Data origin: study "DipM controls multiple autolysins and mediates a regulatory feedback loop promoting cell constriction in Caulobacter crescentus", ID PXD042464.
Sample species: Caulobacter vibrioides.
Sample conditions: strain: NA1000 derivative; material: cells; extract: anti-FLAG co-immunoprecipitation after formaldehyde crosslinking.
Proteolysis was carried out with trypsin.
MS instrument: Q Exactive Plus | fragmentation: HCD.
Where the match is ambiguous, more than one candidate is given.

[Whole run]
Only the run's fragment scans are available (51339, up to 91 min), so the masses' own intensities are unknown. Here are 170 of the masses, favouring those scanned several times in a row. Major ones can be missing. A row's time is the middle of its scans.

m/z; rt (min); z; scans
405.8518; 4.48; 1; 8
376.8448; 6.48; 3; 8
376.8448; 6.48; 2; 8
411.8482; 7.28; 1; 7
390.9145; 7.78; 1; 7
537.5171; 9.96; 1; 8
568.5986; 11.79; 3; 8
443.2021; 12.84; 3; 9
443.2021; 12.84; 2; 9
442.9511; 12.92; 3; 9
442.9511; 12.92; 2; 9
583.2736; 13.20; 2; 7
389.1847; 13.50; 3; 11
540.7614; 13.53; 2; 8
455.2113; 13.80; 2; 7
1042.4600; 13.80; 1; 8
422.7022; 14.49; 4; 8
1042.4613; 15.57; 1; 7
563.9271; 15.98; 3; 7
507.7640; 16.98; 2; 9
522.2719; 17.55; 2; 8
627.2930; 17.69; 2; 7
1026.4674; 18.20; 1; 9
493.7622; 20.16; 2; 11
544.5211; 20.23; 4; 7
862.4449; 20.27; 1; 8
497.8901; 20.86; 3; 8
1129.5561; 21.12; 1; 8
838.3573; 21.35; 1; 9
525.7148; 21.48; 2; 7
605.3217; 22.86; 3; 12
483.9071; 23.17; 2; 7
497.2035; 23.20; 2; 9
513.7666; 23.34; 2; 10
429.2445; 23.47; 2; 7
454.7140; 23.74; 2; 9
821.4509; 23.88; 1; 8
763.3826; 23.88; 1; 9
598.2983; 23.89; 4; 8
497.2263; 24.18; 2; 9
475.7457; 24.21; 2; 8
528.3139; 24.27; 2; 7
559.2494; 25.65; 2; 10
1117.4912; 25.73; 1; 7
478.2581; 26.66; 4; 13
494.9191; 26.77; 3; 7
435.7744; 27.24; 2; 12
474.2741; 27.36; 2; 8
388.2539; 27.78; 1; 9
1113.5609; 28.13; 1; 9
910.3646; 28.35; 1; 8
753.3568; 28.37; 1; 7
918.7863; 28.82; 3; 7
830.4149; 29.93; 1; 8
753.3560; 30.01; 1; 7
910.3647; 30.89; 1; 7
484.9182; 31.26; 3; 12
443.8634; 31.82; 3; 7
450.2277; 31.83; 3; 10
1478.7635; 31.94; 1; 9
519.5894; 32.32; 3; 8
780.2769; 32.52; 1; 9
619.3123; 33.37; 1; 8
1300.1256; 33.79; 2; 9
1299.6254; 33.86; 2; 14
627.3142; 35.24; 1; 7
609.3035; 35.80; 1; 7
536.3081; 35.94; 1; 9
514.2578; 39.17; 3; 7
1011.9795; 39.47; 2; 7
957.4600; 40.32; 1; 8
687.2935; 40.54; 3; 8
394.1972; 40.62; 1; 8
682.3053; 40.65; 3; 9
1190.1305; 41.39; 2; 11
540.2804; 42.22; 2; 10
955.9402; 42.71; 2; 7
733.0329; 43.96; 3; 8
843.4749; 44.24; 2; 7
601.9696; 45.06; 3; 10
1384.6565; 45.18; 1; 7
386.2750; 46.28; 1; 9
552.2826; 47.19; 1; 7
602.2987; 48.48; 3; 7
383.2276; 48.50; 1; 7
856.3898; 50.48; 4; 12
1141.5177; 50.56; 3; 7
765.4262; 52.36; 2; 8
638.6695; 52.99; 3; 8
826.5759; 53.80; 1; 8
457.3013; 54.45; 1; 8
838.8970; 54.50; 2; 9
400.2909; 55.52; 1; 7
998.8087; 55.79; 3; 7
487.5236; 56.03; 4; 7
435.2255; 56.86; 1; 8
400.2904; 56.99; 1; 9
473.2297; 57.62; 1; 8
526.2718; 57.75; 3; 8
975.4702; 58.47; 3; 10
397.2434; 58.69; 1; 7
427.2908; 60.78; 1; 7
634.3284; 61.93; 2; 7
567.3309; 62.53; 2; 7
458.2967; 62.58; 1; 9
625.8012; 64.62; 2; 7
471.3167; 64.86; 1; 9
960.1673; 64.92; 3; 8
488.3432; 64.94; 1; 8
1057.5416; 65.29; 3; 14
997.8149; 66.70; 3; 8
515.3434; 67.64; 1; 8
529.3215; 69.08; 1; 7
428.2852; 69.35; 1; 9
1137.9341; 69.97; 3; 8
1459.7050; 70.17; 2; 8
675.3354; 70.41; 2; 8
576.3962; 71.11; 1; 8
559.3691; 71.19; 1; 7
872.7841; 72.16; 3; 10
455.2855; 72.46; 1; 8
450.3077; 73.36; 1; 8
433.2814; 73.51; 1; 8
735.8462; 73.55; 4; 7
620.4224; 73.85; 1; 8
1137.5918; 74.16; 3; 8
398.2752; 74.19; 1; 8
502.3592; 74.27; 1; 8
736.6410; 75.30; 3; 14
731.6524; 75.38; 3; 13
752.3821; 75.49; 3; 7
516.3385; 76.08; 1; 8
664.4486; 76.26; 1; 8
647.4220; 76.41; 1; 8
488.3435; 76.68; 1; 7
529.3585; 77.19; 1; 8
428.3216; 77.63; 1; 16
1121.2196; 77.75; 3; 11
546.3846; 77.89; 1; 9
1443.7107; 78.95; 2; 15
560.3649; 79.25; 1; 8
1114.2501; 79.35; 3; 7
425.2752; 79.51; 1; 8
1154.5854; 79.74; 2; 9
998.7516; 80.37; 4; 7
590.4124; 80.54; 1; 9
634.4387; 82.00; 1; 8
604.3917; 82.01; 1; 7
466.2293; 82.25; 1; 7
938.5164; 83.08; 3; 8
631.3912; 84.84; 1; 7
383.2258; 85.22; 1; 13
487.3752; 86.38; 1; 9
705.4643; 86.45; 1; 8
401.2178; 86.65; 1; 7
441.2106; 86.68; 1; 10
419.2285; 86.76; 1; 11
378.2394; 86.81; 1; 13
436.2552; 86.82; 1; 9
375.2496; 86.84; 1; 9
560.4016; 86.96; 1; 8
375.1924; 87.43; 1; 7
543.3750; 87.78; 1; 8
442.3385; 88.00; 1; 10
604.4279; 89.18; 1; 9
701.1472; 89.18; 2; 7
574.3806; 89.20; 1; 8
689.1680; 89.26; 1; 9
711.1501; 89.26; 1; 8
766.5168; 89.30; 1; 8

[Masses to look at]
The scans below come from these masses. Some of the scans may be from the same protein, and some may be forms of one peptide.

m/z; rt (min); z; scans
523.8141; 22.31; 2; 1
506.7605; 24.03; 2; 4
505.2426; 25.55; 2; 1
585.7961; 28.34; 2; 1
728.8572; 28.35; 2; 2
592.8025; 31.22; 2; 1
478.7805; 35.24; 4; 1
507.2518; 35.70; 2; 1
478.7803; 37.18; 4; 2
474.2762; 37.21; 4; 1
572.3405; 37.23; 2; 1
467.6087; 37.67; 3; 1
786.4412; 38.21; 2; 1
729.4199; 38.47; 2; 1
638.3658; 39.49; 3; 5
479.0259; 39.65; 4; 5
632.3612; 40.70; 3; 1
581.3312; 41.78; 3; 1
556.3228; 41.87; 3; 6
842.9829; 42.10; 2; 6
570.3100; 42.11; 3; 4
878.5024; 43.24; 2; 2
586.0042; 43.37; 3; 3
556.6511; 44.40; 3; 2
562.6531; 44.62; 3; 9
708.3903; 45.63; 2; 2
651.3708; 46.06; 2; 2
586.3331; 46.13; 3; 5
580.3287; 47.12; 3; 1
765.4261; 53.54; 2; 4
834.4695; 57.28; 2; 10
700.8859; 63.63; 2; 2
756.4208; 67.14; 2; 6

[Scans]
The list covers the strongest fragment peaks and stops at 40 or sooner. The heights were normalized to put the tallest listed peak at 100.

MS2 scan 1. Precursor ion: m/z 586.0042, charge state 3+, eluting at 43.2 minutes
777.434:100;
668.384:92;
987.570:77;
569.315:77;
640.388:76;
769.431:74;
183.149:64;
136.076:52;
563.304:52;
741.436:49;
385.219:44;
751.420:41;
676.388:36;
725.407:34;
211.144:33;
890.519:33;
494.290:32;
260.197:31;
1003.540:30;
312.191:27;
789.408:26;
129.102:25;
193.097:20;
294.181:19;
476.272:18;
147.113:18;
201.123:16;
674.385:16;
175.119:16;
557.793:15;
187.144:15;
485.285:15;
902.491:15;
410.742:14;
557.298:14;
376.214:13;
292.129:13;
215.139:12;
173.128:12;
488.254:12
Ion assignments:
  147.113 y1
  260.197 y2
  476.272 y4
  563.304 y5
  676.388 y6
  777.434 y7
  890.519 y8
  987.570 y9
  494.290 y9 2+
  569.315 b6
  668.384 b7
  769.431 b8
  385.219 b8 2+
  129.102 y1-H2O
  485.285 y9-H2O 2+
  751.420 b8-H2O
  376.214 b8-H2O 2+
  640.388 a7
  741.436 a8
  173.128 int VT-CO
  183.149 int PL-CO
  187.144 int LT-CO
  201.123 int VT
  211.144 int PL
  215.139 int LT
  294.181 int TPL-H2O
  312.191 int TPL
Top candidate: ARLNGGVTPLTLSSELK - high
Protein: Soluble lytic murein transglycosylase SdpA (sdpA, A0A0H3C7P1)
Looks chimeric with: MEKVPMTVAGYQTLDEELKR, charge 4, m/z 585.30; its peaks: y1 175.119, b4 488.254, y5 674.385, y6 789.408, y7 902.491, y8 1003.540

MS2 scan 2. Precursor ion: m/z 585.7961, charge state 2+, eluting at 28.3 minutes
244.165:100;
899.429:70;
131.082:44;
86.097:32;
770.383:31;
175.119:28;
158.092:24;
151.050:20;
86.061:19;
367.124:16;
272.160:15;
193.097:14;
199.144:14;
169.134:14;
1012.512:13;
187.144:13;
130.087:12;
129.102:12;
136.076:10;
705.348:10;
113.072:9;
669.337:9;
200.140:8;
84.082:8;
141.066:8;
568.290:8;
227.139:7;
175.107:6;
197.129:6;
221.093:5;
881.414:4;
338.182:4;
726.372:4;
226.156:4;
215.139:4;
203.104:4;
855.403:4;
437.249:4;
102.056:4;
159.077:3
Ion assignments:
  175.119 y1
  338.182 y2
  437.249 y3
  568.290 y4
  669.337 y5
  770.383 y6
  899.429 y7
  1012.512 y8
  159.077 b1
  272.160 b2
  158.092 y1-NH3
  881.414 y7-H2O
  131.082 a1
  244.165 a2
  175.107 int TT-CO
  203.104 int TT
  86.097 L/I immonium
  102.056 E immonium
  136.076 Y immonium
Top candidate: [+57.0215]-TLETTMVYR - medium
Protein: Soluble lytic murein transglycosylase SdpA (sdpA, A0A0H3C7P1), if the peptide is right

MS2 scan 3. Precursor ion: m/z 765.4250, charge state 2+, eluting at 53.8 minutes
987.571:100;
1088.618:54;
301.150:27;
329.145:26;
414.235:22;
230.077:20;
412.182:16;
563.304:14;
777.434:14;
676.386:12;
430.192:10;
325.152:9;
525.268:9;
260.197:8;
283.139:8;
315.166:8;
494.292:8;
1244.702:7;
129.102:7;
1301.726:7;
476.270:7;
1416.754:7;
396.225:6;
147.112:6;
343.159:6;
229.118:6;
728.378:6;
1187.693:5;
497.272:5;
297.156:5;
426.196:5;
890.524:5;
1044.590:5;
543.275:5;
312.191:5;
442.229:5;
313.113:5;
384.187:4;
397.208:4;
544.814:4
Relative to scan 1, this peptide measures about 226.16 Da lighter. Shared peaks include that scan's y2, y4, y5, y6, y7, y8, y9 and y9 2+. Moved by the same mass: that scan's b6 to 343.159 (b4 here), b7 to 442.229 (b5 here), b8 to 543.275 (b6 here).
Ion assignments:
  147.112 y1
  260.197 y2
  476.270 y4
  563.304 y5
  676.386 y6
  777.434 y7
  890.524 y8
  987.571 y9
  494.292 y9 2+
  1088.618 y10
  544.814 y10 2+
  1187.693 y11
  1244.702 y12
  1301.726 y13
  1416.754 y14
  229.118 b2
  343.159 b4
  442.229 b5
  543.275 b6
  129.102 y1-H2O
  325.152 b4-H2O
  525.268 b6-H2O
  315.166 a4
  414.235 a5
  230.077 int N[+0.9840]GG
  312.191 int TPL
  329.145 int N[+0.9840]GGV
Top candidate: LN[+0.9840]GGVTPLTLSSELK - high
Protein: Soluble lytic murein transglycosylase SdpA (sdpA, A0A0H3C7P1)

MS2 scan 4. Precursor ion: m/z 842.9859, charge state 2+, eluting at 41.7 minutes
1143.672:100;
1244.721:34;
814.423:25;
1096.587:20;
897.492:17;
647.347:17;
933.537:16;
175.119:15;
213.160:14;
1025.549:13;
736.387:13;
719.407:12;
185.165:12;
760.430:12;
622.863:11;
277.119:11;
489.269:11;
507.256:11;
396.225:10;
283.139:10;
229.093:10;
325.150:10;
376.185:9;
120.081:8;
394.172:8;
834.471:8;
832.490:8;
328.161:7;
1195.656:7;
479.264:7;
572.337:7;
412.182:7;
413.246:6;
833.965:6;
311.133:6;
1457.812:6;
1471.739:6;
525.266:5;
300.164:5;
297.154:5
Ion assignments:
  175.119 y1
  719.407 y6
  832.490 y7
  933.537 y8
  1143.672 y10
  572.337 y10 2+
  1244.721 y11
  622.863 y11 2+
  325.150 b4-NH3
  525.266 b6-NH3
  834.471 prec-NH3 2+
  229.093 int NGG
  328.161 int NGGV
Top candidate: LNGGVTPLTLSSELKR - fairly high
Protein: Soluble lytic murein transglycosylase SdpA (sdpA, A0A0H3C7P1)
Looks chimeric with: LVFEVAQHLGQSTVR, charge 2, m/z 842.46; its peaks: b2 213.160, b4 489.269, y6 647.347, y7 760.430, y8 897.492, y9 1025.549, y10 1096.587, y11 1195.656

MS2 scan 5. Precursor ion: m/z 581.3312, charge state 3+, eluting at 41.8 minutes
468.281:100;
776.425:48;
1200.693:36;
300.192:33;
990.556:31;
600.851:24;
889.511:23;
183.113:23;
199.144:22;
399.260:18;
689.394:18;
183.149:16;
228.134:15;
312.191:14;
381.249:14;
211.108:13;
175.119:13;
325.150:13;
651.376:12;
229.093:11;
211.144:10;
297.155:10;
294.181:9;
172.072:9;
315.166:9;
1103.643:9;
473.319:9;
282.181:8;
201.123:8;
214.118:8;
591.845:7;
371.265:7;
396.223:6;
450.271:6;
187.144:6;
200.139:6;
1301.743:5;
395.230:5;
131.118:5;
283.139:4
Relative to scan 4, this peptide measures about 57.01 Da heavier. Recurring here: that scan's y1. Shifted by that mass, divided by the ion's charge: scan 4's y6 to 776.425, y7 to 889.511, y8 to 990.556, y10 to 1200.693, y10 2+ to 600.851.
Ion assignments:
  175.119 y1
  473.319 y3
  689.394 y5
  776.425 y6
  889.511 y7
  990.556 y8
  1103.643 y9
  1200.693 y10
  600.851 y10 2+
  1301.743 y11
  651.376 y11 2+
  228.134 b2
  591.845 y10-H2O 2+
  211.108 b2-NH3
  325.150 b4-NH3
  200.139 a2
  172.072 int NG
  183.113 int VT-H2O
  183.149 int PL-CO
  201.123 int VT
  211.144 int PL
  214.118 int GGV
  229.093 int NGG
  294.181 int TPL-H2O
  312.191 int TPL
  315.166 int GGVT
Top candidate: LNGGVTPLTLSSELK[+57.0215]R - low; or LNGGVTPLTLSSE[+57.0215]LKR - very low
Protein: Soluble lytic murein transglycosylase SdpA (sdpA, A0A0H3C7P1), if the peptide is right

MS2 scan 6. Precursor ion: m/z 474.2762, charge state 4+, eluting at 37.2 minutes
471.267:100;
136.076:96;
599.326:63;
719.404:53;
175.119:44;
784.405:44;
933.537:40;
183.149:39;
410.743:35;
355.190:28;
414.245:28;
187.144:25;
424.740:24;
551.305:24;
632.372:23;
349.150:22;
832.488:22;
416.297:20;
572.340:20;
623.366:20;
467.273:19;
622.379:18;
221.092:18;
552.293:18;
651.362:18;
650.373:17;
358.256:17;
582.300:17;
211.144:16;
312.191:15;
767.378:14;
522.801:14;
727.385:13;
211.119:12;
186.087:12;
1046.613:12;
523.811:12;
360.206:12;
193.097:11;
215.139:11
Ion assignments: none made
Top candidate: no confident match

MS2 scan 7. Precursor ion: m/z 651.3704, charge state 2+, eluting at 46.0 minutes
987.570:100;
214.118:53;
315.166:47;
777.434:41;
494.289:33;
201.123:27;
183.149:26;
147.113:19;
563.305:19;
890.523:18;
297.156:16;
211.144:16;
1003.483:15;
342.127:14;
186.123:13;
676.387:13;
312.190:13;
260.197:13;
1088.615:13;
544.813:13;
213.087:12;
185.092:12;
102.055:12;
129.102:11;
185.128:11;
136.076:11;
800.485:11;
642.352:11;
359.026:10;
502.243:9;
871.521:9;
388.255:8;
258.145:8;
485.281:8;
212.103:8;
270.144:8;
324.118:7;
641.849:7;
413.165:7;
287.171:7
Against scan 1, this peptide measures about 454.26 Da lighter. Recurring here: scan 1's y1, y2, y5, y6, y7, y8, y9 and y9 2+. Shifted by that mass: scan 1's b7 to 214.118 (b3 here), b8 to 315.166 (b4 here).
Ion assignments:
  147.113 y1
  260.197 y2
  563.305 y5
  676.387 y6
  777.434 y7
  890.523 y8
  987.570 y9
  494.289 y9 2+
  1088.615 y10
  544.813 y10 2+
  214.118 b3
  315.166 b4
  129.102 y1-H2O
  485.281 y9-H2O 2+
  297.156 b4-H2O
  186.123 a3
  287.171 a4
  183.149 int PL-CO
  201.123 int VT
  211.144 int PL
  258.145 int GVT
  312.190 int TPL
  102.055 E immonium
Top candidate: GGVTPLTLSSELK - high
Protein: Soluble lytic murein transglycosylase SdpA (sdpA, A0A0H3C7P1)

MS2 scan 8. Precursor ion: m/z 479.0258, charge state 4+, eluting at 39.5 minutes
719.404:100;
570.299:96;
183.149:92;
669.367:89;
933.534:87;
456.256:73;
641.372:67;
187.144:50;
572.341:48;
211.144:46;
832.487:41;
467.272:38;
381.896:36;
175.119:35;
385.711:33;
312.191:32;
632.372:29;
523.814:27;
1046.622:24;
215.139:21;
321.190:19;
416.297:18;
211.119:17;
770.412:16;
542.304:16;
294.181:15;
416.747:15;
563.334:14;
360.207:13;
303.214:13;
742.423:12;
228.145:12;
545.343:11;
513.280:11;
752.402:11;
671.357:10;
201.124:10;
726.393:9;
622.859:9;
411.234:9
Against scan 4, the neutral mass is about 228.12 Da heavier. The peaks in common include that scan's y1, y6, y7, y8, y10 2+ and y11 2+.
Ion assignments:
  175.119 y1
  303.214 y2
  416.297 y3
  545.343 y4
  632.372 y5
  719.404 y6
  360.207 y6 2+
  832.487 y7
  416.747 y7 2+
  933.534 y8
  467.272 y8 2+
  1046.622 y9
  523.814 y9 2+
  572.341 y10 2+
  381.896 y10 3+
  622.859 y11 2+
  228.145 b2
  456.256 b4
  513.280 b5
  570.299 b6
  669.367 b7
  770.412 b8
  385.711 b8 2+
  563.334 y10-H2O 2+
  211.119 b2-NH3
  752.402 b8-H2O
  542.304 a6
  641.372 a7
  742.423 a8
  183.149 int PL-CO
  187.144 int LT-CO
  201.124 int VT
  211.144 int PL
  215.139 int LT
  294.181 int TPL-H2O
  312.191 int TPL
Top candidate: ARLN[+0.9840]GGVTPLTLSSELKR - high
Protein: Soluble lytic murein transglycosylase SdpA (sdpA, A0A0H3C7P1)

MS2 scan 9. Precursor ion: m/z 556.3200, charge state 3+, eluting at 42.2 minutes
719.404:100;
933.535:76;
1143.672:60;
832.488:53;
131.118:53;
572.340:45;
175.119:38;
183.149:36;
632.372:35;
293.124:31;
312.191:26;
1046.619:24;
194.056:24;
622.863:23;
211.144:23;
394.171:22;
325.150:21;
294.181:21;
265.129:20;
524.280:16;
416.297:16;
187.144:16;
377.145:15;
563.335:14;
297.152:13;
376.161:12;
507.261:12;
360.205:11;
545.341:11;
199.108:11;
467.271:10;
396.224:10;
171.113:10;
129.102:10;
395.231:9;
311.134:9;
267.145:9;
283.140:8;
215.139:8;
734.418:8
Ion assignments: none made
Top candidate: unknown

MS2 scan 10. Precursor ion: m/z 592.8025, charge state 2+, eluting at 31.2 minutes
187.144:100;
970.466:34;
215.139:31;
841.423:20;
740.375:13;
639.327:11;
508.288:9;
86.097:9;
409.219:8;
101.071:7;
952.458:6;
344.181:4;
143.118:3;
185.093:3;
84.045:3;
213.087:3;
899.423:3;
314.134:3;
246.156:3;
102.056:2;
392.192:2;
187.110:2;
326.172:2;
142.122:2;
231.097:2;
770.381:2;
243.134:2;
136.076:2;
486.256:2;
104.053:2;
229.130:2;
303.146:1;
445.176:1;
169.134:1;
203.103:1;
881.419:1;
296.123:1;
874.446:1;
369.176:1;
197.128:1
Ion assignments:
  246.156 y2
  409.219 y3
  508.288 y4
  639.327 y5
  740.375 y6
  841.423 y7
  970.466 y8
  215.139 b2
  344.181 b3
  229.130 y2-NH3
  392.192 y3-NH3
  952.458 y8-H2O
  197.128 b2-H2O
  326.172 b3-H2O
  187.144 a2
  185.093 int TT-H2O
  203.103 int TT
  213.087 int ET-H2O
  231.097 int ET
  243.134 int LE
  84.045 E-H2O immonium
  86.097 L/I immonium
  102.056 E immonium
  104.053 M immonium
  136.076 Y immonium
Top candidate: TLETTMVYRA - high
Protein: Soluble lytic murein transglycosylase SdpA (sdpA, A0A0H3C7P1)

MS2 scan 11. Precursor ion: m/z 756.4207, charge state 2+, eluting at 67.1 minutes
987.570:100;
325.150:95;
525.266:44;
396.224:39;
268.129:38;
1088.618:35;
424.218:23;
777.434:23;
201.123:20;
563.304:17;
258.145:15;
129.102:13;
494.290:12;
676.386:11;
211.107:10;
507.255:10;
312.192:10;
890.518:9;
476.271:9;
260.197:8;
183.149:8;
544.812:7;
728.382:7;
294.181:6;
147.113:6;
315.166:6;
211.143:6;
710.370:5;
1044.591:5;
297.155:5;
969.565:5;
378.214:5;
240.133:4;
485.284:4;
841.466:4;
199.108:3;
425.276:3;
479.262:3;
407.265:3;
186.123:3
Relative to scan 3, the neutral mass is about 18.01 Da lighter. Recurring here: scan 3's y5, y6, y7, y8, y9, y9 2+, y10 and y10 2+. Shifted by that mass: that scan's b2 to 211.107, b4 to 325.150, b5 to 424.218, b6 to 525.266.
Ion assignments:
  147.113 y1
  260.197 y2
  476.271 y4
  563.304 y5
  676.386 y6
  777.434 y7
  890.518 y8
  987.570 y9
  494.290 y9 2+
  1088.618 y10
  544.812 y10 2+
  211.107 b2
  268.129 b3
  325.150 b4
  424.218 b5
  525.266 b6
  129.102 y1-H2O
  969.565 y9-H2O
  485.284 y9-H2O 2+
  507.255 b6-H2O
  240.133 a3
  297.155 a4
  396.224 a5
  183.149 int PL-CO
  199.108 int TP
  201.123 int VT
  211.143 int PL
  258.145 int GVT
  294.181 int TPL-H2O
  312.192 int TPL
  315.166 int GGVT
  425.276 int PLTL
Top candidate: LN[-17.0265]GGVTPLTLSSELK - medium
Protein: Soluble lytic murein transglycosylase SdpA (sdpA, A0A0H3C7P1), if the peptide is right

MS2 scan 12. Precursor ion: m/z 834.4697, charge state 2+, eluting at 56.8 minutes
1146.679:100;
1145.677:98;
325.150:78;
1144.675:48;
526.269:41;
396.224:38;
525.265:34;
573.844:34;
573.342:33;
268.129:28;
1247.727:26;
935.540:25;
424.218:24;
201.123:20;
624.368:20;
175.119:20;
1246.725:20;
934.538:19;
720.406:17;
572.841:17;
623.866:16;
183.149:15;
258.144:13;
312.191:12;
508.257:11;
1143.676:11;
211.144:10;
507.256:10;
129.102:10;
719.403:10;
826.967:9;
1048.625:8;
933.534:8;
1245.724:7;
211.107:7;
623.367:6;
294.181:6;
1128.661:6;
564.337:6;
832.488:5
Compared with scan 4, this peptide measures about 17.03 Da lighter. The peaks in common include scan 4's y1, y6, y7, y8 and y10.
Ion assignments:
  175.119 y1
  719.403 y6
  832.488 y7
  933.534 y8
  1143.676 y10
  211.107 b2
  268.129 b3
  325.150 b4
  424.218 b5
  525.265 b6
  720.406 y14-H2O 2+
  507.256 b6-H2O
  396.224 a5
  258.144 int GVT
  294.181 int TPL-H2O
  312.191 int TPL
Top candidate: LN[-17.0265]GGVTPLTLSSELKR - medium
Protein: Soluble lytic murein transglycosylase SdpA (sdpA, A0A0H3C7P1), if the peptide is right

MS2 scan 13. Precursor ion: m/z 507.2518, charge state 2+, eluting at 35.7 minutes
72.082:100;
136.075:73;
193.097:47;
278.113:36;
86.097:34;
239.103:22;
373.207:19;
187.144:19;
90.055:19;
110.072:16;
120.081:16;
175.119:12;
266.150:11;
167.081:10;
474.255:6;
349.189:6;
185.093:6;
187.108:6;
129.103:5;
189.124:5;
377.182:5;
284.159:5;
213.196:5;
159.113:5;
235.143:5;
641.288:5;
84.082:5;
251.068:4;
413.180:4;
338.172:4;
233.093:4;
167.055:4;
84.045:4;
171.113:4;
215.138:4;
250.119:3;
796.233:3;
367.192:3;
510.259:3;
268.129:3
Ion assignments:
  90.055 y1
  189.124 y2
  373.207 y4
  474.255 y5
  278.113 b3
  377.182 b4
  641.288 b6
  171.113 y2-H2O
  250.119 a3
  349.189 a4
  159.113 int SV-CO
  167.081 int PS-H2O
  185.093 int PS
  187.108 int SV
  266.150 int PSV-H2O
  284.159 int PSV
  72.082 V immonium
  136.075 Y immonium
Top candidate: GGYVYTPSVA - high
Protein: Soluble lytic murein transglycosylase SdpA (sdpA, A0A0H3C7P1)

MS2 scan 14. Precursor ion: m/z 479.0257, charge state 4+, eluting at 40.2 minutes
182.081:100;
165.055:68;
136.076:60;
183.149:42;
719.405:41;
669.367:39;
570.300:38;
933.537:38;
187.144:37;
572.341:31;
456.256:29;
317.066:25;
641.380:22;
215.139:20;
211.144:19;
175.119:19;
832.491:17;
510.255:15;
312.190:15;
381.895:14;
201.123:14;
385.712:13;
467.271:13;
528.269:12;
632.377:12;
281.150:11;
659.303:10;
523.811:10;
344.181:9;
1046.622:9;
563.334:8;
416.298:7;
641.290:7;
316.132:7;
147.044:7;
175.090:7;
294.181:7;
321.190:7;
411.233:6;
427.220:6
Same precursor as scan 8. Shared peaks include that scan's y6, y7, y8, y8 2+, y9, y9 2+, y10 2+ and y10 3+.
Ion assignments:
  175.119 y1
  416.298 y3
  632.377 y5
  719.405 y6
  832.491 y7
  933.537 y8
  467.271 y8 2+
  1046.622 y9
  523.811 y9 2+
  572.341 y10 2+
  381.895 y10 3+
  456.256 b4
  570.300 b6
  669.367 b7
  385.712 b8 2+
  563.334 y10-H2O 2+
  294.181 int TPL-H2O
  312.190 int TPL
Top candidate: ARLN[+0.9840]GGVTPLTLSSELKR - fairly high
Protein: Soluble lytic murein transglycosylase SdpA (sdpA, A0A0H3C7P1)

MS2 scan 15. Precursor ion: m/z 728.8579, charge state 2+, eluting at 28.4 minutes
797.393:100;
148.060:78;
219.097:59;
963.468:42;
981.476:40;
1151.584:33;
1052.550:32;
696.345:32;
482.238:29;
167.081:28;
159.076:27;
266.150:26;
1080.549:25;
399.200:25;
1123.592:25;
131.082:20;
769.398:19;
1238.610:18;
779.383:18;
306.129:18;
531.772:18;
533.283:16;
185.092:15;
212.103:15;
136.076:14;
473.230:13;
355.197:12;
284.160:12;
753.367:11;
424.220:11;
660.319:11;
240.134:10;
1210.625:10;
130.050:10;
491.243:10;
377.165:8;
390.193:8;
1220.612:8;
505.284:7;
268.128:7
Ion assignments:
  148.060 y1
  219.097 y2
  306.129 y3
  377.165 y4
  660.319 y7
  533.283 b5
  696.345 b6
  797.393 b7
  399.200 b7 2+
  981.476 b9
  491.243 b9 2+
  1080.549 b10
  1151.584 b11
  1238.610 b12
  130.050 y1-H2O
  779.383 b7-H2O
  390.193 b7-H2O 2+
  963.468 b9-H2O
  482.238 b9-H2O 2+
  531.772 b10-H2O 2+
  1220.612 b12-H2O
  505.284 a5
  769.398 a7
  1052.550 a10
  1123.592 a11
  1210.625 a12
  131.082 int AS-CO
  159.076 int AS
  167.081 int PS-H2O
  185.092 int PS
  266.150 int PSV-H2O
  284.160 int PSV
  355.197 int PSVA
  136.076 Y immonium
Top candidate: RGGYVYTPSVASAE - high
Protein: Soluble lytic murein transglycosylase SdpA (sdpA, A0A0H3C7P1)

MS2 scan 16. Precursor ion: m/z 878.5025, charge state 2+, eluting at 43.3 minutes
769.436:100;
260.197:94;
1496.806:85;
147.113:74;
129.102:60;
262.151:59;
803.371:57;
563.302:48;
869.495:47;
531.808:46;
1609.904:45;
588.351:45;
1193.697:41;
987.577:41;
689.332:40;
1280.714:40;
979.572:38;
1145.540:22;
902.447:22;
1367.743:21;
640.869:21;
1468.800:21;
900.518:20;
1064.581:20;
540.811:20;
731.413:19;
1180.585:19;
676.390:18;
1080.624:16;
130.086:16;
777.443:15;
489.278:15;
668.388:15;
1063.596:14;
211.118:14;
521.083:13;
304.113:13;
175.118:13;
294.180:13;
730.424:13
The same neutral mass as scan 1, at another charge and at about the same time. Shared peaks include that scan's b7, b8, y1, y2, y5, y6, y7 and y9.
Ion assignments:
  147.113 y1
  260.197 y2
  563.302 y5
  676.390 y6
  777.443 y7
  987.577 y9
  668.388 b7
  769.436 b8
  979.572 b10
  1080.624 b11
  540.811 b11 2+
  1193.697 b12
  1280.714 b13
  640.869 b13 2+
  1367.743 b14
  1496.806 b15
  1609.904 b16
  129.102 y1-H2O
  130.086 y1-NH3
  211.118 b2-NH3
  1063.596 b11-NH3
  531.808 b11-H2O 2+
  588.351 b12-H2O 2+
  869.495 prec-H2O 2+
  304.113 int SSE
Top candidate: ARLNGGVTPLTLSSELK - high
Protein: Soluble lytic murein transglycosylase SdpA (sdpA, A0A0H3C7P1)

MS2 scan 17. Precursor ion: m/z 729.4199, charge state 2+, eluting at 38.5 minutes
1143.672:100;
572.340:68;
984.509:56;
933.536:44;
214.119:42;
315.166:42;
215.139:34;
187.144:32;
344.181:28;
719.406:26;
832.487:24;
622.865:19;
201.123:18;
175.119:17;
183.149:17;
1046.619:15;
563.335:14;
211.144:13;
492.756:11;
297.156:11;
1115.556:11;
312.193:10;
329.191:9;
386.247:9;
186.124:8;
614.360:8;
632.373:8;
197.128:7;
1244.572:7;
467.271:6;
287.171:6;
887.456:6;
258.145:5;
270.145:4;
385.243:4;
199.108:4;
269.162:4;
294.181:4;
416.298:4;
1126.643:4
Compared with scan 7, this peptide measures about 156.10 Da heavier. Recurring here: scan 7's b3 and b4. Shifted by that mass: scan 7's y2 to 416.298 (y3 here), y5 to 719.406 (y6 here), y6 to 832.487 (y7 here), y7 to 933.536 (y8 here), y8 to 1046.619 (y9 here).
Ion assignments:
  175.119 y1
  416.298 y3
  632.373 y5
  719.406 y6
  832.487 y7
  933.536 y8
  467.271 y8 2+
  1046.619 y9
  1143.672 y10
  572.340 y10 2+
  622.865 y11 2+
  214.119 b3
  315.166 b4
  614.360 y5-H2O
  1126.643 y10-NH3
  563.335 y10-H2O 2+
  297.156 b4-H2O
  186.124 a3
  287.171 a4
  183.149 int PL-CO
  187.144 int LT-CO
  197.128 int LT-H2O
  199.108 int TP
  201.123 int VT
  211.144 int PL
  215.139 int LT
  258.145 int GVT
  294.181 int TPL-H2O
  312.193 int TPL
Top candidate: GGVTPLTLSSELKR - high
Protein: Soluble lytic murein transglycosylase SdpA (sdpA, A0A0H3C7P1)

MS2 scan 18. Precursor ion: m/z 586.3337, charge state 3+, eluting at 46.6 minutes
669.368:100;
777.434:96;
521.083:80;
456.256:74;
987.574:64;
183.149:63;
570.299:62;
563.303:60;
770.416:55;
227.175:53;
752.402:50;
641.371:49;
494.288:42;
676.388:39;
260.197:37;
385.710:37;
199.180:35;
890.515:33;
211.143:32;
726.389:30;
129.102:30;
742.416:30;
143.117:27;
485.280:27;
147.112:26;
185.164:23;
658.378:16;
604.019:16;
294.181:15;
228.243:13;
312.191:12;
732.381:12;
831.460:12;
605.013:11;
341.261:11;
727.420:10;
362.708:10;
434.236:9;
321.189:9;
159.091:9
Relative to scan 1, the neutral mass is about 0.99 Da heavier. Shared peaks include scan 1's y1, y2, y5, y6, y7, y8, y9 and y9 2+. Shifted by that mass, divided by the ion's charge: that scan's b6 to 570.299, b7 to 669.368, b8 to 770.416, b8 2+ to 385.710.
Ion assignments:
  147.112 y1
  260.197 y2
  563.303 y5
  676.388 y6
  777.434 y7
  890.515 y8
  987.574 y9
  494.288 y9 2+
  456.256 b4
  570.299 b6
  669.368 b7
  770.416 b8
  385.710 b8 2+
  434.236 b9 2+
  129.102 y1-H2O
  658.378 y6-H2O
  485.280 y9-H2O 2+
  752.402 b8-H2O
  641.371 a7
  742.416 a8
  183.149 int PL-CO
  211.143 int PL
  294.181 int TPL-H2O
  312.191 int TPL
Top candidate: ARLN[+0.9840]GGVTPLTLSSELK - fairly high
Protein: Soluble lytic murein transglycosylase SdpA (sdpA, A0A0H3C7P1)

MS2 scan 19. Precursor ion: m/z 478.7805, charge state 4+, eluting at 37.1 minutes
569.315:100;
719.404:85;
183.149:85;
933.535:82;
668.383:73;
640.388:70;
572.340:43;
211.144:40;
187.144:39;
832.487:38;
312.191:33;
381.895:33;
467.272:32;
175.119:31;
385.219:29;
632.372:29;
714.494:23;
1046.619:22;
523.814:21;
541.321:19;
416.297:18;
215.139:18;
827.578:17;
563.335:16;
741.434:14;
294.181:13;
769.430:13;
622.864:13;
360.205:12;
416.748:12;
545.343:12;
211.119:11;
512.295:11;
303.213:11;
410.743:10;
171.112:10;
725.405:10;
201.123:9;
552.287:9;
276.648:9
Relative to scan 14, this peptide measures about 0.98 Da lighter. Recurring here: scan 14's y6, y7, y8, y8 2+, y9, y9 2+, y10 2+ and y10 3+. Shifted by that mass, divided by the ion's charge: that scan's b6 to 569.315, b7 to 668.383, b8 2+ to 385.219.
Ion assignments:
  175.119 y1
  303.213 y2
  416.297 y3
  545.343 y4
  632.372 y5
  719.404 y6
  360.205 y6 2+
  832.487 y7
  416.748 y7 2+
  933.535 y8
  467.272 y8 2+
  1046.619 y9
  523.814 y9 2+
  572.340 y10 2+
  381.895 y10 3+
  622.864 y11 2+
  512.295 b5
  569.315 b6
  668.383 b7
  769.430 b8
  385.219 b8 2+
  563.335 y10-H2O 2+
  211.119 b2-NH3
  552.287 b6-NH3
  276.648 b6-NH3 2+
  541.321 a6
  640.388 a7
  741.434 a8
  183.149 int PL-CO
  187.144 int LT-CO
  201.123 int VT
  211.144 int PL
  215.139 int LT
  294.181 int TPL-H2O
  312.191 int TPL
Top candidate: ARLNGGVTPLTLSSELKR - high
Protein: Soluble lytic murein transglycosylase SdpA (sdpA, A0A0H3C7P1)

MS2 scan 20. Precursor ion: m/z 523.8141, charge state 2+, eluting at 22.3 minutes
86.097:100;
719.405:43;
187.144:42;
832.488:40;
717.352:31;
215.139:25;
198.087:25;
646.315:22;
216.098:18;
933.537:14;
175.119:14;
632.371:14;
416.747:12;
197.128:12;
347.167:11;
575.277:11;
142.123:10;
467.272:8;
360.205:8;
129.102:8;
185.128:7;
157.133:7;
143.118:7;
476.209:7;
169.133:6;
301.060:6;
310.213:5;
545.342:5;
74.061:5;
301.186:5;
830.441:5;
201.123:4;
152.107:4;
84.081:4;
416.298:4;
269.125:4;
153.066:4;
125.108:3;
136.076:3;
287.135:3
Against scan 17, the neutral mass is about 411.21 Da lighter. The peaks in common include that scan's y1, y3, y5, y6, y7, y8 and y8 2+.
Ion assignments:
  175.119 y1
  416.298 y3
  545.342 y4
  632.371 y5
  719.405 y6
  360.205 y6 2+
  832.488 y7
  416.747 y7 2+
  933.537 y8
  467.272 y8 2+
  215.139 b2
  197.128 b2-H2O
  310.213 b3-H2O
  187.144 a2
  201.123 int LS
  74.061 T immonium
  84.081 K-NH3 immonium
  86.097 L/I immonium
Top candidate: LTLSSELKR - high
Protein: Soluble lytic murein transglycosylase SdpA (sdpA, A0A0H3C7P1)

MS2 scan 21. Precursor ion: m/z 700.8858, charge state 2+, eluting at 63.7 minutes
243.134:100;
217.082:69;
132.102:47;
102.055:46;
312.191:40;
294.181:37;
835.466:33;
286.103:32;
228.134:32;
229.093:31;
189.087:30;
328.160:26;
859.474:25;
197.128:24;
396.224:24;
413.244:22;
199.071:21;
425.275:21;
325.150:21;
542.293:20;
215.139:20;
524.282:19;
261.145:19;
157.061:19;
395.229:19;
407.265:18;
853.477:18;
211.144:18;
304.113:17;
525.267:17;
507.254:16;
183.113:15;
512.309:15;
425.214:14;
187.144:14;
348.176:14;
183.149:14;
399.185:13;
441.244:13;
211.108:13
Ion assignments:
  132.102 y1
  261.145 y2
  348.176 y3
  859.474 y8
  228.134 b2
  441.244 b5
  542.293 b6
  853.477 b9
  243.134 y2-H2O
  211.108 b2-NH3
  325.150 b4-NH3
  524.282 b6-H2O
  525.267 b6-NH3
  835.466 b9-H2O
  229.093 int NGG
  286.103 int SSE-H2O
  294.181 int TPL-H2O
  304.113 int SSE
  312.191 int TPL
  328.160 int NGGV
  425.275 int PLTL
  512.309 int PLTLS
  102.055 E immonium
Top candidate: LNGGVTPLTLSSEL - high
Protein: Soluble lytic murein transglycosylase SdpA (sdpA, A0A0H3C7P1)

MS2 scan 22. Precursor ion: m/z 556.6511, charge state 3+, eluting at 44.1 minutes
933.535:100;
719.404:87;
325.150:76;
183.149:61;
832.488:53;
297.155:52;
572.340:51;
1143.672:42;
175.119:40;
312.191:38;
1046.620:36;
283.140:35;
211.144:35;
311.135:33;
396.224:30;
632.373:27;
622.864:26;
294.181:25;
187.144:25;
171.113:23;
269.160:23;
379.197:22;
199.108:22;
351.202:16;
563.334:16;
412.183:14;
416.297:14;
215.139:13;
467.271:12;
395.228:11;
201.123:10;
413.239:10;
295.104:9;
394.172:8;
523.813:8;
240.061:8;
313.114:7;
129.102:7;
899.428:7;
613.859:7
Against scan 4, the neutral mass is about 17.03 Da lighter. The peaks in common include scan 4's y1, y6, y7, y8, y10, y10 2+ and y11 2+.
Ion assignments:
  175.119 y1
  416.297 y3
  632.373 y5
  719.404 y6
  832.488 y7
  933.535 y8
  467.271 y8 2+
  1046.620 y9
  523.813 y9 2+
  1143.672 y10
  572.340 y10 2+
  622.864 y11 2+
  325.150 b4
  351.202 y6-H2O 2+
  563.334 y10-H2O 2+
  613.859 y11-H2O 2+
  297.155 a4
  171.113 int TP-CO
  183.149 int PL-CO
  187.144 int LT-CO
  199.108 int TP
  201.123 int VT
  211.144 int PL
  215.139 int LT
  294.181 int TPL-H2O
  311.135 int N[-17.0265]GGV
  312.191 int TPL
  413.239 int TPLT
Top candidate: LN[-17.0265]GGVTPLTLSSELKR - medium
Protein: Soluble lytic murein transglycosylase SdpA (sdpA, A0A0H3C7P1), if the peptide is right

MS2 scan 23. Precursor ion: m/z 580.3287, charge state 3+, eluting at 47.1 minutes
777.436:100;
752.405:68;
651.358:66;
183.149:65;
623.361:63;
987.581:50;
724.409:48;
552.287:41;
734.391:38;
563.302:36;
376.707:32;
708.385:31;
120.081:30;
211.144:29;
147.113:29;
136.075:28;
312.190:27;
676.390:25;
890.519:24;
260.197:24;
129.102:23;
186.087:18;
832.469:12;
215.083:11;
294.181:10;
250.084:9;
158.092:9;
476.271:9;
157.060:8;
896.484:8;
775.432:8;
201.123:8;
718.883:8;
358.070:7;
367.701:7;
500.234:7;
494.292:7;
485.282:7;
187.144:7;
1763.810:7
Against scan 16, this peptide measures about 17.03 Da lighter. Recurring here: that scan's y1, y2, y5, y6, y7 and y9. Shifted by that mass: scan 16's b7 to 651.358, b8 to 752.405.
Ion assignments:
  147.113 y1
  260.197 y2
  476.271 y4
  563.302 y5
  676.390 y6
  777.436 y7
  890.519 y8
  987.581 y9
  494.292 y9 2+
  552.287 b6
  651.358 b7
  752.405 b8
  376.707 b8 2+
  129.102 y1-H2O
  485.282 y9-H2O 2+
  734.391 b8-H2O
  367.701 b8-H2O 2+
  623.361 a7
  724.409 a8
  183.149 int PL-CO
  201.123 int VT
  211.144 int PL
  294.181 int TPL-H2O
  312.190 int TPL
Top candidate: ARLN[-17.0265]GGVTPLTLSSELK - medium
Protein: Soluble lytic murein transglycosylase SdpA (sdpA, A0A0H3C7P1), if the peptide is right

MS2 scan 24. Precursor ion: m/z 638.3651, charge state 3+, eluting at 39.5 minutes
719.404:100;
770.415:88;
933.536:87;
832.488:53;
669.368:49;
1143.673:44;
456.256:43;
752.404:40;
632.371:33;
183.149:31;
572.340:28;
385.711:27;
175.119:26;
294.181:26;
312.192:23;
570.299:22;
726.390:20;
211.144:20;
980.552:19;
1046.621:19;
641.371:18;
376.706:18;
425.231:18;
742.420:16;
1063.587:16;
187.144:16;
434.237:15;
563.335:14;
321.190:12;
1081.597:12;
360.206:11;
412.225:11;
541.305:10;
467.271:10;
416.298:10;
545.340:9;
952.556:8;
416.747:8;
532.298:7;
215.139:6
The same neutral mass as scan 14, at another charge. The peaks in common include scan 14's y3, y5, y6, y7, y8, y8 2+, y9 and y10 2+.
Ion assignments:
  175.119 y1
  416.298 y3
  545.340 y4
  632.371 y5
  719.404 y6
  360.206 y6 2+
  832.488 y7
  416.747 y7 2+
  933.536 y8
  467.271 y8 2+
  1046.621 y9
  1143.673 y10
  572.340 y10 2+
  456.256 b4
  570.299 b6
  669.368 b7
  770.415 b8
  385.711 b8 2+
  434.237 b9 2+
  980.552 b10
  1081.597 b11
  541.305 b11 2+
  563.335 y10-H2O 2+
  752.404 b8-H2O
  376.706 b8-H2O 2+
  425.231 b9-H2O 2+
  1063.587 b11-H2O
  532.298 b11-H2O 2+
  641.371 a7
  742.420 a8
  952.556 a10
  183.149 int PL-CO
  187.144 int LT-CO
  211.144 int PL
  215.139 int LT
  294.181 int TPL-H2O
  312.192 int TPL
Top candidate: ARLN[+0.9840]GGVTPLTLSSELKR - fairly high
Protein: Soluble lytic murein transglycosylase SdpA (sdpA, A0A0H3C7P1)

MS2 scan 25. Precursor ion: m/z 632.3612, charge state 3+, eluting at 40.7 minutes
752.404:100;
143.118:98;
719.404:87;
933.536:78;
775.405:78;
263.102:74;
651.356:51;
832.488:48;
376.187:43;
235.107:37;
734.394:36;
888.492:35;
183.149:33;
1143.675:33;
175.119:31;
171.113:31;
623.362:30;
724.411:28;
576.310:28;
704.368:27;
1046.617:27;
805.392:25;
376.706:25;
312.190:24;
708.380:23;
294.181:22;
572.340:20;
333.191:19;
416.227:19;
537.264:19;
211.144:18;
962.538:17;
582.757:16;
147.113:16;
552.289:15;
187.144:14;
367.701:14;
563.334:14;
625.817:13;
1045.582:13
Ion assignments:
  175.119 y1
  719.404 y6
  832.488 y7
  933.536 y8
  1046.617 y9
  1143.675 y10
  572.340 y10 2+
  552.289 b6
  651.356 b7
  752.404 b8
  376.706 b8 2+
  962.538 b10
  563.334 y10-H2O 2+
  734.394 b8-H2O
  367.701 b8-H2O 2+
  416.227 b9-H2O 2+
  1045.582 b11-H2O
  623.362 a7
  724.411 a8
  183.149 int PL-CO
  211.144 int PL
  294.181 int TPL-H2O
  312.190 int TPL
Top candidate: ARLN[-17.0265]GGVTPLTLSSELKR - very low
Protein: Soluble lytic murein transglycosylase SdpA (sdpA, A0A0H3C7P1), if the peptide is right

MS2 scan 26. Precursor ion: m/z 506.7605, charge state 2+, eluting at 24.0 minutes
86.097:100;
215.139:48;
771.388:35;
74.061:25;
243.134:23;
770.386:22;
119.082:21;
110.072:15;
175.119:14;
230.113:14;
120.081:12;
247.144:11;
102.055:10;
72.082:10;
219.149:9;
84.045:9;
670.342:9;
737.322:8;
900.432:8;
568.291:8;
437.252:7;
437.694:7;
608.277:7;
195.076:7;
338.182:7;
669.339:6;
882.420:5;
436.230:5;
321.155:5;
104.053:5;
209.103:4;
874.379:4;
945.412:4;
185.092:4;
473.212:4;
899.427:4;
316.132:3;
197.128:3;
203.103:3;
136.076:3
Ion assignments:
  175.119 y1
  338.182 y2
  437.252 y3
  568.291 y4
  669.339 y5
  770.386 y6
  899.427 y7
  243.134 b2
  321.155 y2-NH3
  215.139 a2
  185.092 int TT-H2O
  203.103 int TT
  72.082 V immonium
  74.061 T immonium
  84.045 E-H2O immonium
  86.097 L/I immonium
  102.055 E immonium
  104.053 M immonium
  136.076 Y immonium
Top candidate: LETTMVYR - high
Protein: Soluble lytic murein transglycosylase SdpA (sdpA, A0A0H3C7P1)

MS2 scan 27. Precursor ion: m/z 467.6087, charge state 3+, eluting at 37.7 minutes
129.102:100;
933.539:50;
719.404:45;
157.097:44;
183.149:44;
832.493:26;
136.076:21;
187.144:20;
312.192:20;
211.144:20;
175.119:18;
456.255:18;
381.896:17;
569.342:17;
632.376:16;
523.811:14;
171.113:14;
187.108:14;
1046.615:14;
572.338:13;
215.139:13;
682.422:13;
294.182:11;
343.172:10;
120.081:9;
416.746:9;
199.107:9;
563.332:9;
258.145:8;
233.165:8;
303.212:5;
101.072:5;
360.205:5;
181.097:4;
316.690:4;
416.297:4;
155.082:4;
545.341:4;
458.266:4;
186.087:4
Against scan 17, this peptide measures about 57.02 Da lighter. The peaks in common include that scan's y1, y3, y5, y6, y7, y8, y9 and y10 2+. Shifted by that mass: scan 17's b3 to 157.097 (b2 here), b4 to 258.145 (b3 here).
Ion assignments:
  175.119 y1
  303.212 y2
  416.297 y3
  545.341 y4
  632.376 y5
  316.690 y5 2+
  719.404 y6
  360.205 y6 2+
  832.493 y7
  416.746 y7 2+
  933.539 y8
  1046.615 y9
  523.811 y9 2+
  572.338 y10 2+
  381.896 y10 3+
  157.097 b2
  258.145 b3
  682.422 b7
  458.266 y8-H2O 2+
  563.332 y10-H2O 2+
  129.102 a2
  171.113 int TP-CO
  181.097 int TP-H2O
  183.149 int PL-CO
  187.144 int LT-CO
  199.107 int TP
  211.144 int PL
  215.139 int LT
  294.182 int TPL-H2O
  312.192 int TPL
Top candidate: GVTPLTLSSELKR - high
Protein: Soluble lytic murein transglycosylase SdpA (sdpA, A0A0H3C7P1)

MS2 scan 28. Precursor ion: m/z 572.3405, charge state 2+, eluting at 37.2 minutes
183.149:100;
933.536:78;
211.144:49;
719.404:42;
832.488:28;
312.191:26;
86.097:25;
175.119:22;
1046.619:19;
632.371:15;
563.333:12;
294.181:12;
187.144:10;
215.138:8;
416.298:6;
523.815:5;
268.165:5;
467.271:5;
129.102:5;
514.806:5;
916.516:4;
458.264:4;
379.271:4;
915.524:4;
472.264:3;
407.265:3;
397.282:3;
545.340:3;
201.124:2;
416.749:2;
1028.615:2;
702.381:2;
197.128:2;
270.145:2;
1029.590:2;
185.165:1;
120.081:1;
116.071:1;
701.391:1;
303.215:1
Relative to scan 20, the neutral mass is about 97.05 Da heavier. The peaks in common include scan 20's y3, y4, y5, y6, y7, y7 2+, y8 and y8 2+. Shifted by that mass: scan 20's b2 to 312.191 (b3 here).
Ion assignments:
  175.119 y1
  303.215 y2
  416.298 y3
  545.340 y4
  632.371 y5
  719.404 y6
  832.488 y7
  416.749 y7 2+
  933.536 y8
  467.271 y8 2+
  1046.619 y9
  523.815 y9 2+
  211.144 b2
  312.191 b3
  701.391 y6-H2O
  702.381 y6-NH3
  915.524 y8-H2O
  916.516 y8-NH3
  458.264 y8-H2O 2+
  1028.615 y9-H2O
  1029.590 y9-NH3
  514.806 y9-H2O 2+
  294.181 b3-H2O
  407.265 b4-H2O
  183.149 a2
  563.333 prec-H2O 2+
  187.144 int LT-CO
  197.128 int LT-H2O
  201.124 int LS
  215.138 int LT
  86.097 L/I immonium
Top candidate: PLTLSSELKR - high
Protein: Soluble lytic murein transglycosylase SdpA (sdpA, A0A0H3C7P1)

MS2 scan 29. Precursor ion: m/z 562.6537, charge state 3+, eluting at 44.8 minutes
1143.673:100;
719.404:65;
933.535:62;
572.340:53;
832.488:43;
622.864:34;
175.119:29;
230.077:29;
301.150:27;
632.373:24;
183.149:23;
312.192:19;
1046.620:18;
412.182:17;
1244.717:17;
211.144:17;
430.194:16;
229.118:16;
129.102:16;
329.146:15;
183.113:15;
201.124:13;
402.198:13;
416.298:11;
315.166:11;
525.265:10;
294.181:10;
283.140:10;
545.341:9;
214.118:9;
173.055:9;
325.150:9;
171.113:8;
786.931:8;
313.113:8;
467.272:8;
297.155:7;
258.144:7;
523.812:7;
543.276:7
Relative to scan 4, the neutral mass is about 0.98 Da heavier. Shared peaks include scan 4's y1, y6, y7, y8, y10, y10 2+, y11 and y11 2+.
Ion assignments:
  175.119 y1
  416.298 y3
  545.341 y4
  632.373 y5
  719.404 y6
  832.488 y7
  933.535 y8
  467.272 y8 2+
  1046.620 y9
  523.812 y9 2+
  1143.673 y10
  572.340 y10 2+
  1244.717 y11
  622.864 y11 2+
  786.931 y15 2+
  229.118 b2
  543.276 b6
  325.150 b4-H2O
  525.265 b6-H2O
  201.124 a2
  258.144 a3
  173.055 int N[+0.9840]G
  183.149 int PL-CO
  211.144 int PL
  214.118 int GGV
  230.077 int N[+0.9840]GG
  294.181 int TPL-H2O
  312.192 int TPL
  315.166 int GGVT
  329.146 int N[+0.9840]GGV
Top candidate: LN[+0.9840]GGVTPLTLSSELKR - high
Protein: Soluble lytic murein transglycosylase SdpA (sdpA, A0A0H3C7P1)

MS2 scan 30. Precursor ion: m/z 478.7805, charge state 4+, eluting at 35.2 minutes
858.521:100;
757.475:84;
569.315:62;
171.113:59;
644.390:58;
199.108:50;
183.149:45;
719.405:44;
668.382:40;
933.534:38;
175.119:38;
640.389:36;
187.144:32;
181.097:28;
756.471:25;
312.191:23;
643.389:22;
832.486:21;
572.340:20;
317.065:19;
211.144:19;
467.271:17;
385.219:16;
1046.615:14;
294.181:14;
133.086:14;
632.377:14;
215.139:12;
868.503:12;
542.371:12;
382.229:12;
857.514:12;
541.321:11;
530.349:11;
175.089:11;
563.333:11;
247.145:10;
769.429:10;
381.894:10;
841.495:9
The same precursor as scan 19, but 2 min earlier. Recurring here: scan 19's y5, y6, y7, y8, y8 2+, y9, y10 2+ and y10 3+.
Ion assignments:
  175.119 y1
  632.377 y5
  719.405 y6
  832.486 y7
  933.534 y8
  467.271 y8 2+
  1046.615 y9
  572.340 y10 2+
  381.894 y10 3+
  569.315 b6
  668.382 b7
  769.429 b8
  385.219 b8 2+
  563.333 y10-H2O 2+
  541.321 a6
  640.389 a7
  382.229 y10 3+ iso1
Top candidate: ARLNGGVTPLTLSSELKR - high
Protein: Soluble lytic murein transglycosylase SdpA (sdpA, A0A0H3C7P1)
Looks chimeric with: PTINQLIR, charge 2, m/z 477.79; its peaks: b2 199.108, b3 312.191, y5 643.389, y6 756.471, y7 857.514

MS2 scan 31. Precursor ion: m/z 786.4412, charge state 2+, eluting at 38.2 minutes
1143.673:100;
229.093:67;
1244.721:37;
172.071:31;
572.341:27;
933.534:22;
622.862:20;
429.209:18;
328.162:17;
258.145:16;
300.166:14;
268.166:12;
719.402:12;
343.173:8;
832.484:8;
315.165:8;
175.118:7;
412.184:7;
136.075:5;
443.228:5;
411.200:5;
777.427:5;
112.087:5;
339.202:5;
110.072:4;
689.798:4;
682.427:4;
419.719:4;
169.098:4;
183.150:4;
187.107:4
Compared with scan 4, the neutral mass is about 113.09 Da lighter. Shared peaks include scan 4's y1, y6, y7, y8, y10, y10 2+, y11 and y11 2+.
Ion assignments:
  175.118 y1
  719.402 y6
  832.484 y7
  933.534 y8
  1143.673 y10
  572.341 y10 2+
  1244.721 y11
  622.862 y11 2+
  172.071 b2
  229.093 b3
  328.162 b4
  429.209 b5
  411.200 b5-H2O
  412.184 b5-NH3
  300.166 a4
  258.145 int GVT
  315.165 int GGVT
  112.087 R-NH3 immonium
Top candidate: NGGVTPLTLSSELKR - high
Protein: Soluble lytic murein transglycosylase SdpA (sdpA, A0A0H3C7P1)

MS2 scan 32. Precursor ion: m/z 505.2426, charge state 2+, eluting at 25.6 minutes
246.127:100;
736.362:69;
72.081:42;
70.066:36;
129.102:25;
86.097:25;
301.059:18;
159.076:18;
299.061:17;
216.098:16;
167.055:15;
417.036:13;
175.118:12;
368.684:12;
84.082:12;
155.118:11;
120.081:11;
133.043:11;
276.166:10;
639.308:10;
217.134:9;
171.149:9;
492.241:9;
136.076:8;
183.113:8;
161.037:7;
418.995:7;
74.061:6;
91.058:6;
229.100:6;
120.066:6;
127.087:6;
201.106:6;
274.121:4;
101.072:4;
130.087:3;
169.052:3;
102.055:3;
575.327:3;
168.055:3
Ion assignments:
  175.118 y1
  276.166 y2
  492.241 y4
  639.308 y5
  736.362 y6
  368.684 y6 2+
  274.121 b2
  133.043 a1
  246.127 a2
  70.066 P immonium
  74.061 T immonium
  86.097 L/I immonium
  102.055 E immonium
  120.081 F immonium
Top candidate: C[+57.0215]IPFSETR - high
Protein: Soluble lytic murein transglycosylase SdpA (sdpA, A0A0H3C7P1)

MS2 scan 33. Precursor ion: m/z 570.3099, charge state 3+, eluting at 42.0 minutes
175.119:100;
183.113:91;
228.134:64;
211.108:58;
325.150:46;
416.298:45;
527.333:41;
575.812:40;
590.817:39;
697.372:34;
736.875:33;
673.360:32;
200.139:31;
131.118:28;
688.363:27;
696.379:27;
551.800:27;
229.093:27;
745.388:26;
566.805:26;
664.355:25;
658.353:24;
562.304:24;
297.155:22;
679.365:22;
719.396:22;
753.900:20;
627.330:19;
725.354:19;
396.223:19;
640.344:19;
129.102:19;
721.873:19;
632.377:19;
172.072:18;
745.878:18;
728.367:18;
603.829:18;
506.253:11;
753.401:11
Ion assignments: none made
Top candidate: unidentified

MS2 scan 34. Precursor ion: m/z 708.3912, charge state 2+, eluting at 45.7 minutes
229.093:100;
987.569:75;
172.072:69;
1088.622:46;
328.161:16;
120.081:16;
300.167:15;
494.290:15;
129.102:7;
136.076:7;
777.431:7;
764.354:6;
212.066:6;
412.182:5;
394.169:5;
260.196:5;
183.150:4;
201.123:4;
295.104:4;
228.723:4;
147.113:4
Compared with scan 7, this peptide measures about 114.04 Da heavier. Recurring here: that scan's y1, y2, y7, y9, y9 2+ and y10. Moved by the same mass: scan 7's b3 to 328.161 (b4 here).
Ion assignments:
  147.113 y1
  260.196 y2
  777.431 y7
  987.569 y9
  494.290 y9 2+
  1088.622 y10
  172.072 b2
  229.093 b3
  328.161 b4
  129.102 y1-H2O
  212.066 b3-NH3
  412.182 b5-NH3
  300.167 a4
  201.123 int VT
Top candidate: NGGVTPLTLSSELK - high
Protein: Soluble lytic murein transglycosylase SdpA (sdpA, A0A0H3C7P1)

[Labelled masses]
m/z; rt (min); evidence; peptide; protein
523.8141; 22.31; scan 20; LTLSSELKR; sdpA
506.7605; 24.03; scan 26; LETTMVYR; sdpA
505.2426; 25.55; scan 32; C[+57.0215]IPFSETR; sdpA
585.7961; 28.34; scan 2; [+57.0215]-TLETTMVYR (uncertain); sdpA, if the peptide is right
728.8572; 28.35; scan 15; RGGYVYTPSVASAE; sdpA
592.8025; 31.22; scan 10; TLETTMVYRA; sdpA
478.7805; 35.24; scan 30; ARLNGGVTPLTLSSELKR; sdpA
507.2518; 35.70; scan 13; GGYVYTPSVA; sdpA
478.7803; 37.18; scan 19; ARLNGGVTPLTLSSELKR; sdpA
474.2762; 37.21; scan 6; unknown; -
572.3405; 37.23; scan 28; PLTLSSELKR; sdpA
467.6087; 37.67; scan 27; GVTPLTLSSELKR; sdpA
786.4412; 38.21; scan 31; NGGVTPLTLSSELKR; sdpA
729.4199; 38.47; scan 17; GGVTPLTLSSELKR; sdpA
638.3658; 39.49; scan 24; ARLN[+0.9840]GGVTPLTLSSELKR; sdpA
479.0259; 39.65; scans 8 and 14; ARLN[+0.9840]GGVTPLTLSSELKR; sdpA
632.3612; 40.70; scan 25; ARLN[-17.0265]GGVTPLTLSSELKR (only a guess); sdpA, if the peptide is right
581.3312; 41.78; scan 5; LNGGVTPLTLSSELK[+57.0215]R (uncertain); sdpA, if the peptide is right
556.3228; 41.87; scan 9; unknown; -
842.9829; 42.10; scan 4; LNGGVTPLTLSSELKR; sdpA
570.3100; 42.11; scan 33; unknown; -
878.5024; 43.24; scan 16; ARLNGGVTPLTLSSELK; sdpA
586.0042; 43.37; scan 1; ARLNGGVTPLTLSSELK; sdpA
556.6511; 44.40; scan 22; LN[-17.0265]GGVTPLTLSSELKR (uncertain); sdpA, if the peptide is right
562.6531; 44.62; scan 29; LN[+0.9840]GGVTPLTLSSELKR; sdpA
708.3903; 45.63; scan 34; NGGVTPLTLSSELK; sdpA
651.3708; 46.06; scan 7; GGVTPLTLSSELK; sdpA
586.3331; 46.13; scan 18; ARLN[+0.9840]GGVTPLTLSSELK; sdpA
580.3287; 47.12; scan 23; ARLN[-17.0265]GGVTPLTLSSELK (uncertain); sdpA, if the peptide is right
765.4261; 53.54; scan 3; LN[+0.9840]GGVTPLTLSSELK; sdpA
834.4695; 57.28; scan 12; LN[-17.0265]GGVTPLTLSSELKR (uncertain); sdpA, if the peptide is right
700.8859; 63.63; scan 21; LNGGVTPLTLSSEL; sdpA
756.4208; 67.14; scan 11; LN[-17.0265]GGVTPLTLSSELK (uncertain); sdpA, if the peptide is right

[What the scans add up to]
- Scans 1, 3, 4, 7, 8, 10, 13, 14, 15, 16, 17, 18, 19, 20, 21, 24, 26, 27, 28, 29, 30, 31, 32 and 34: 17 peptides of Soluble lytic murein transglycosylase SdpA (sdpA, A0A0H3C7P1). These scans cover residues 641-648 and 654-693 of its 699 residues. Scans 2, 5, 11, 12, 22, 23 and 25 may belong here too.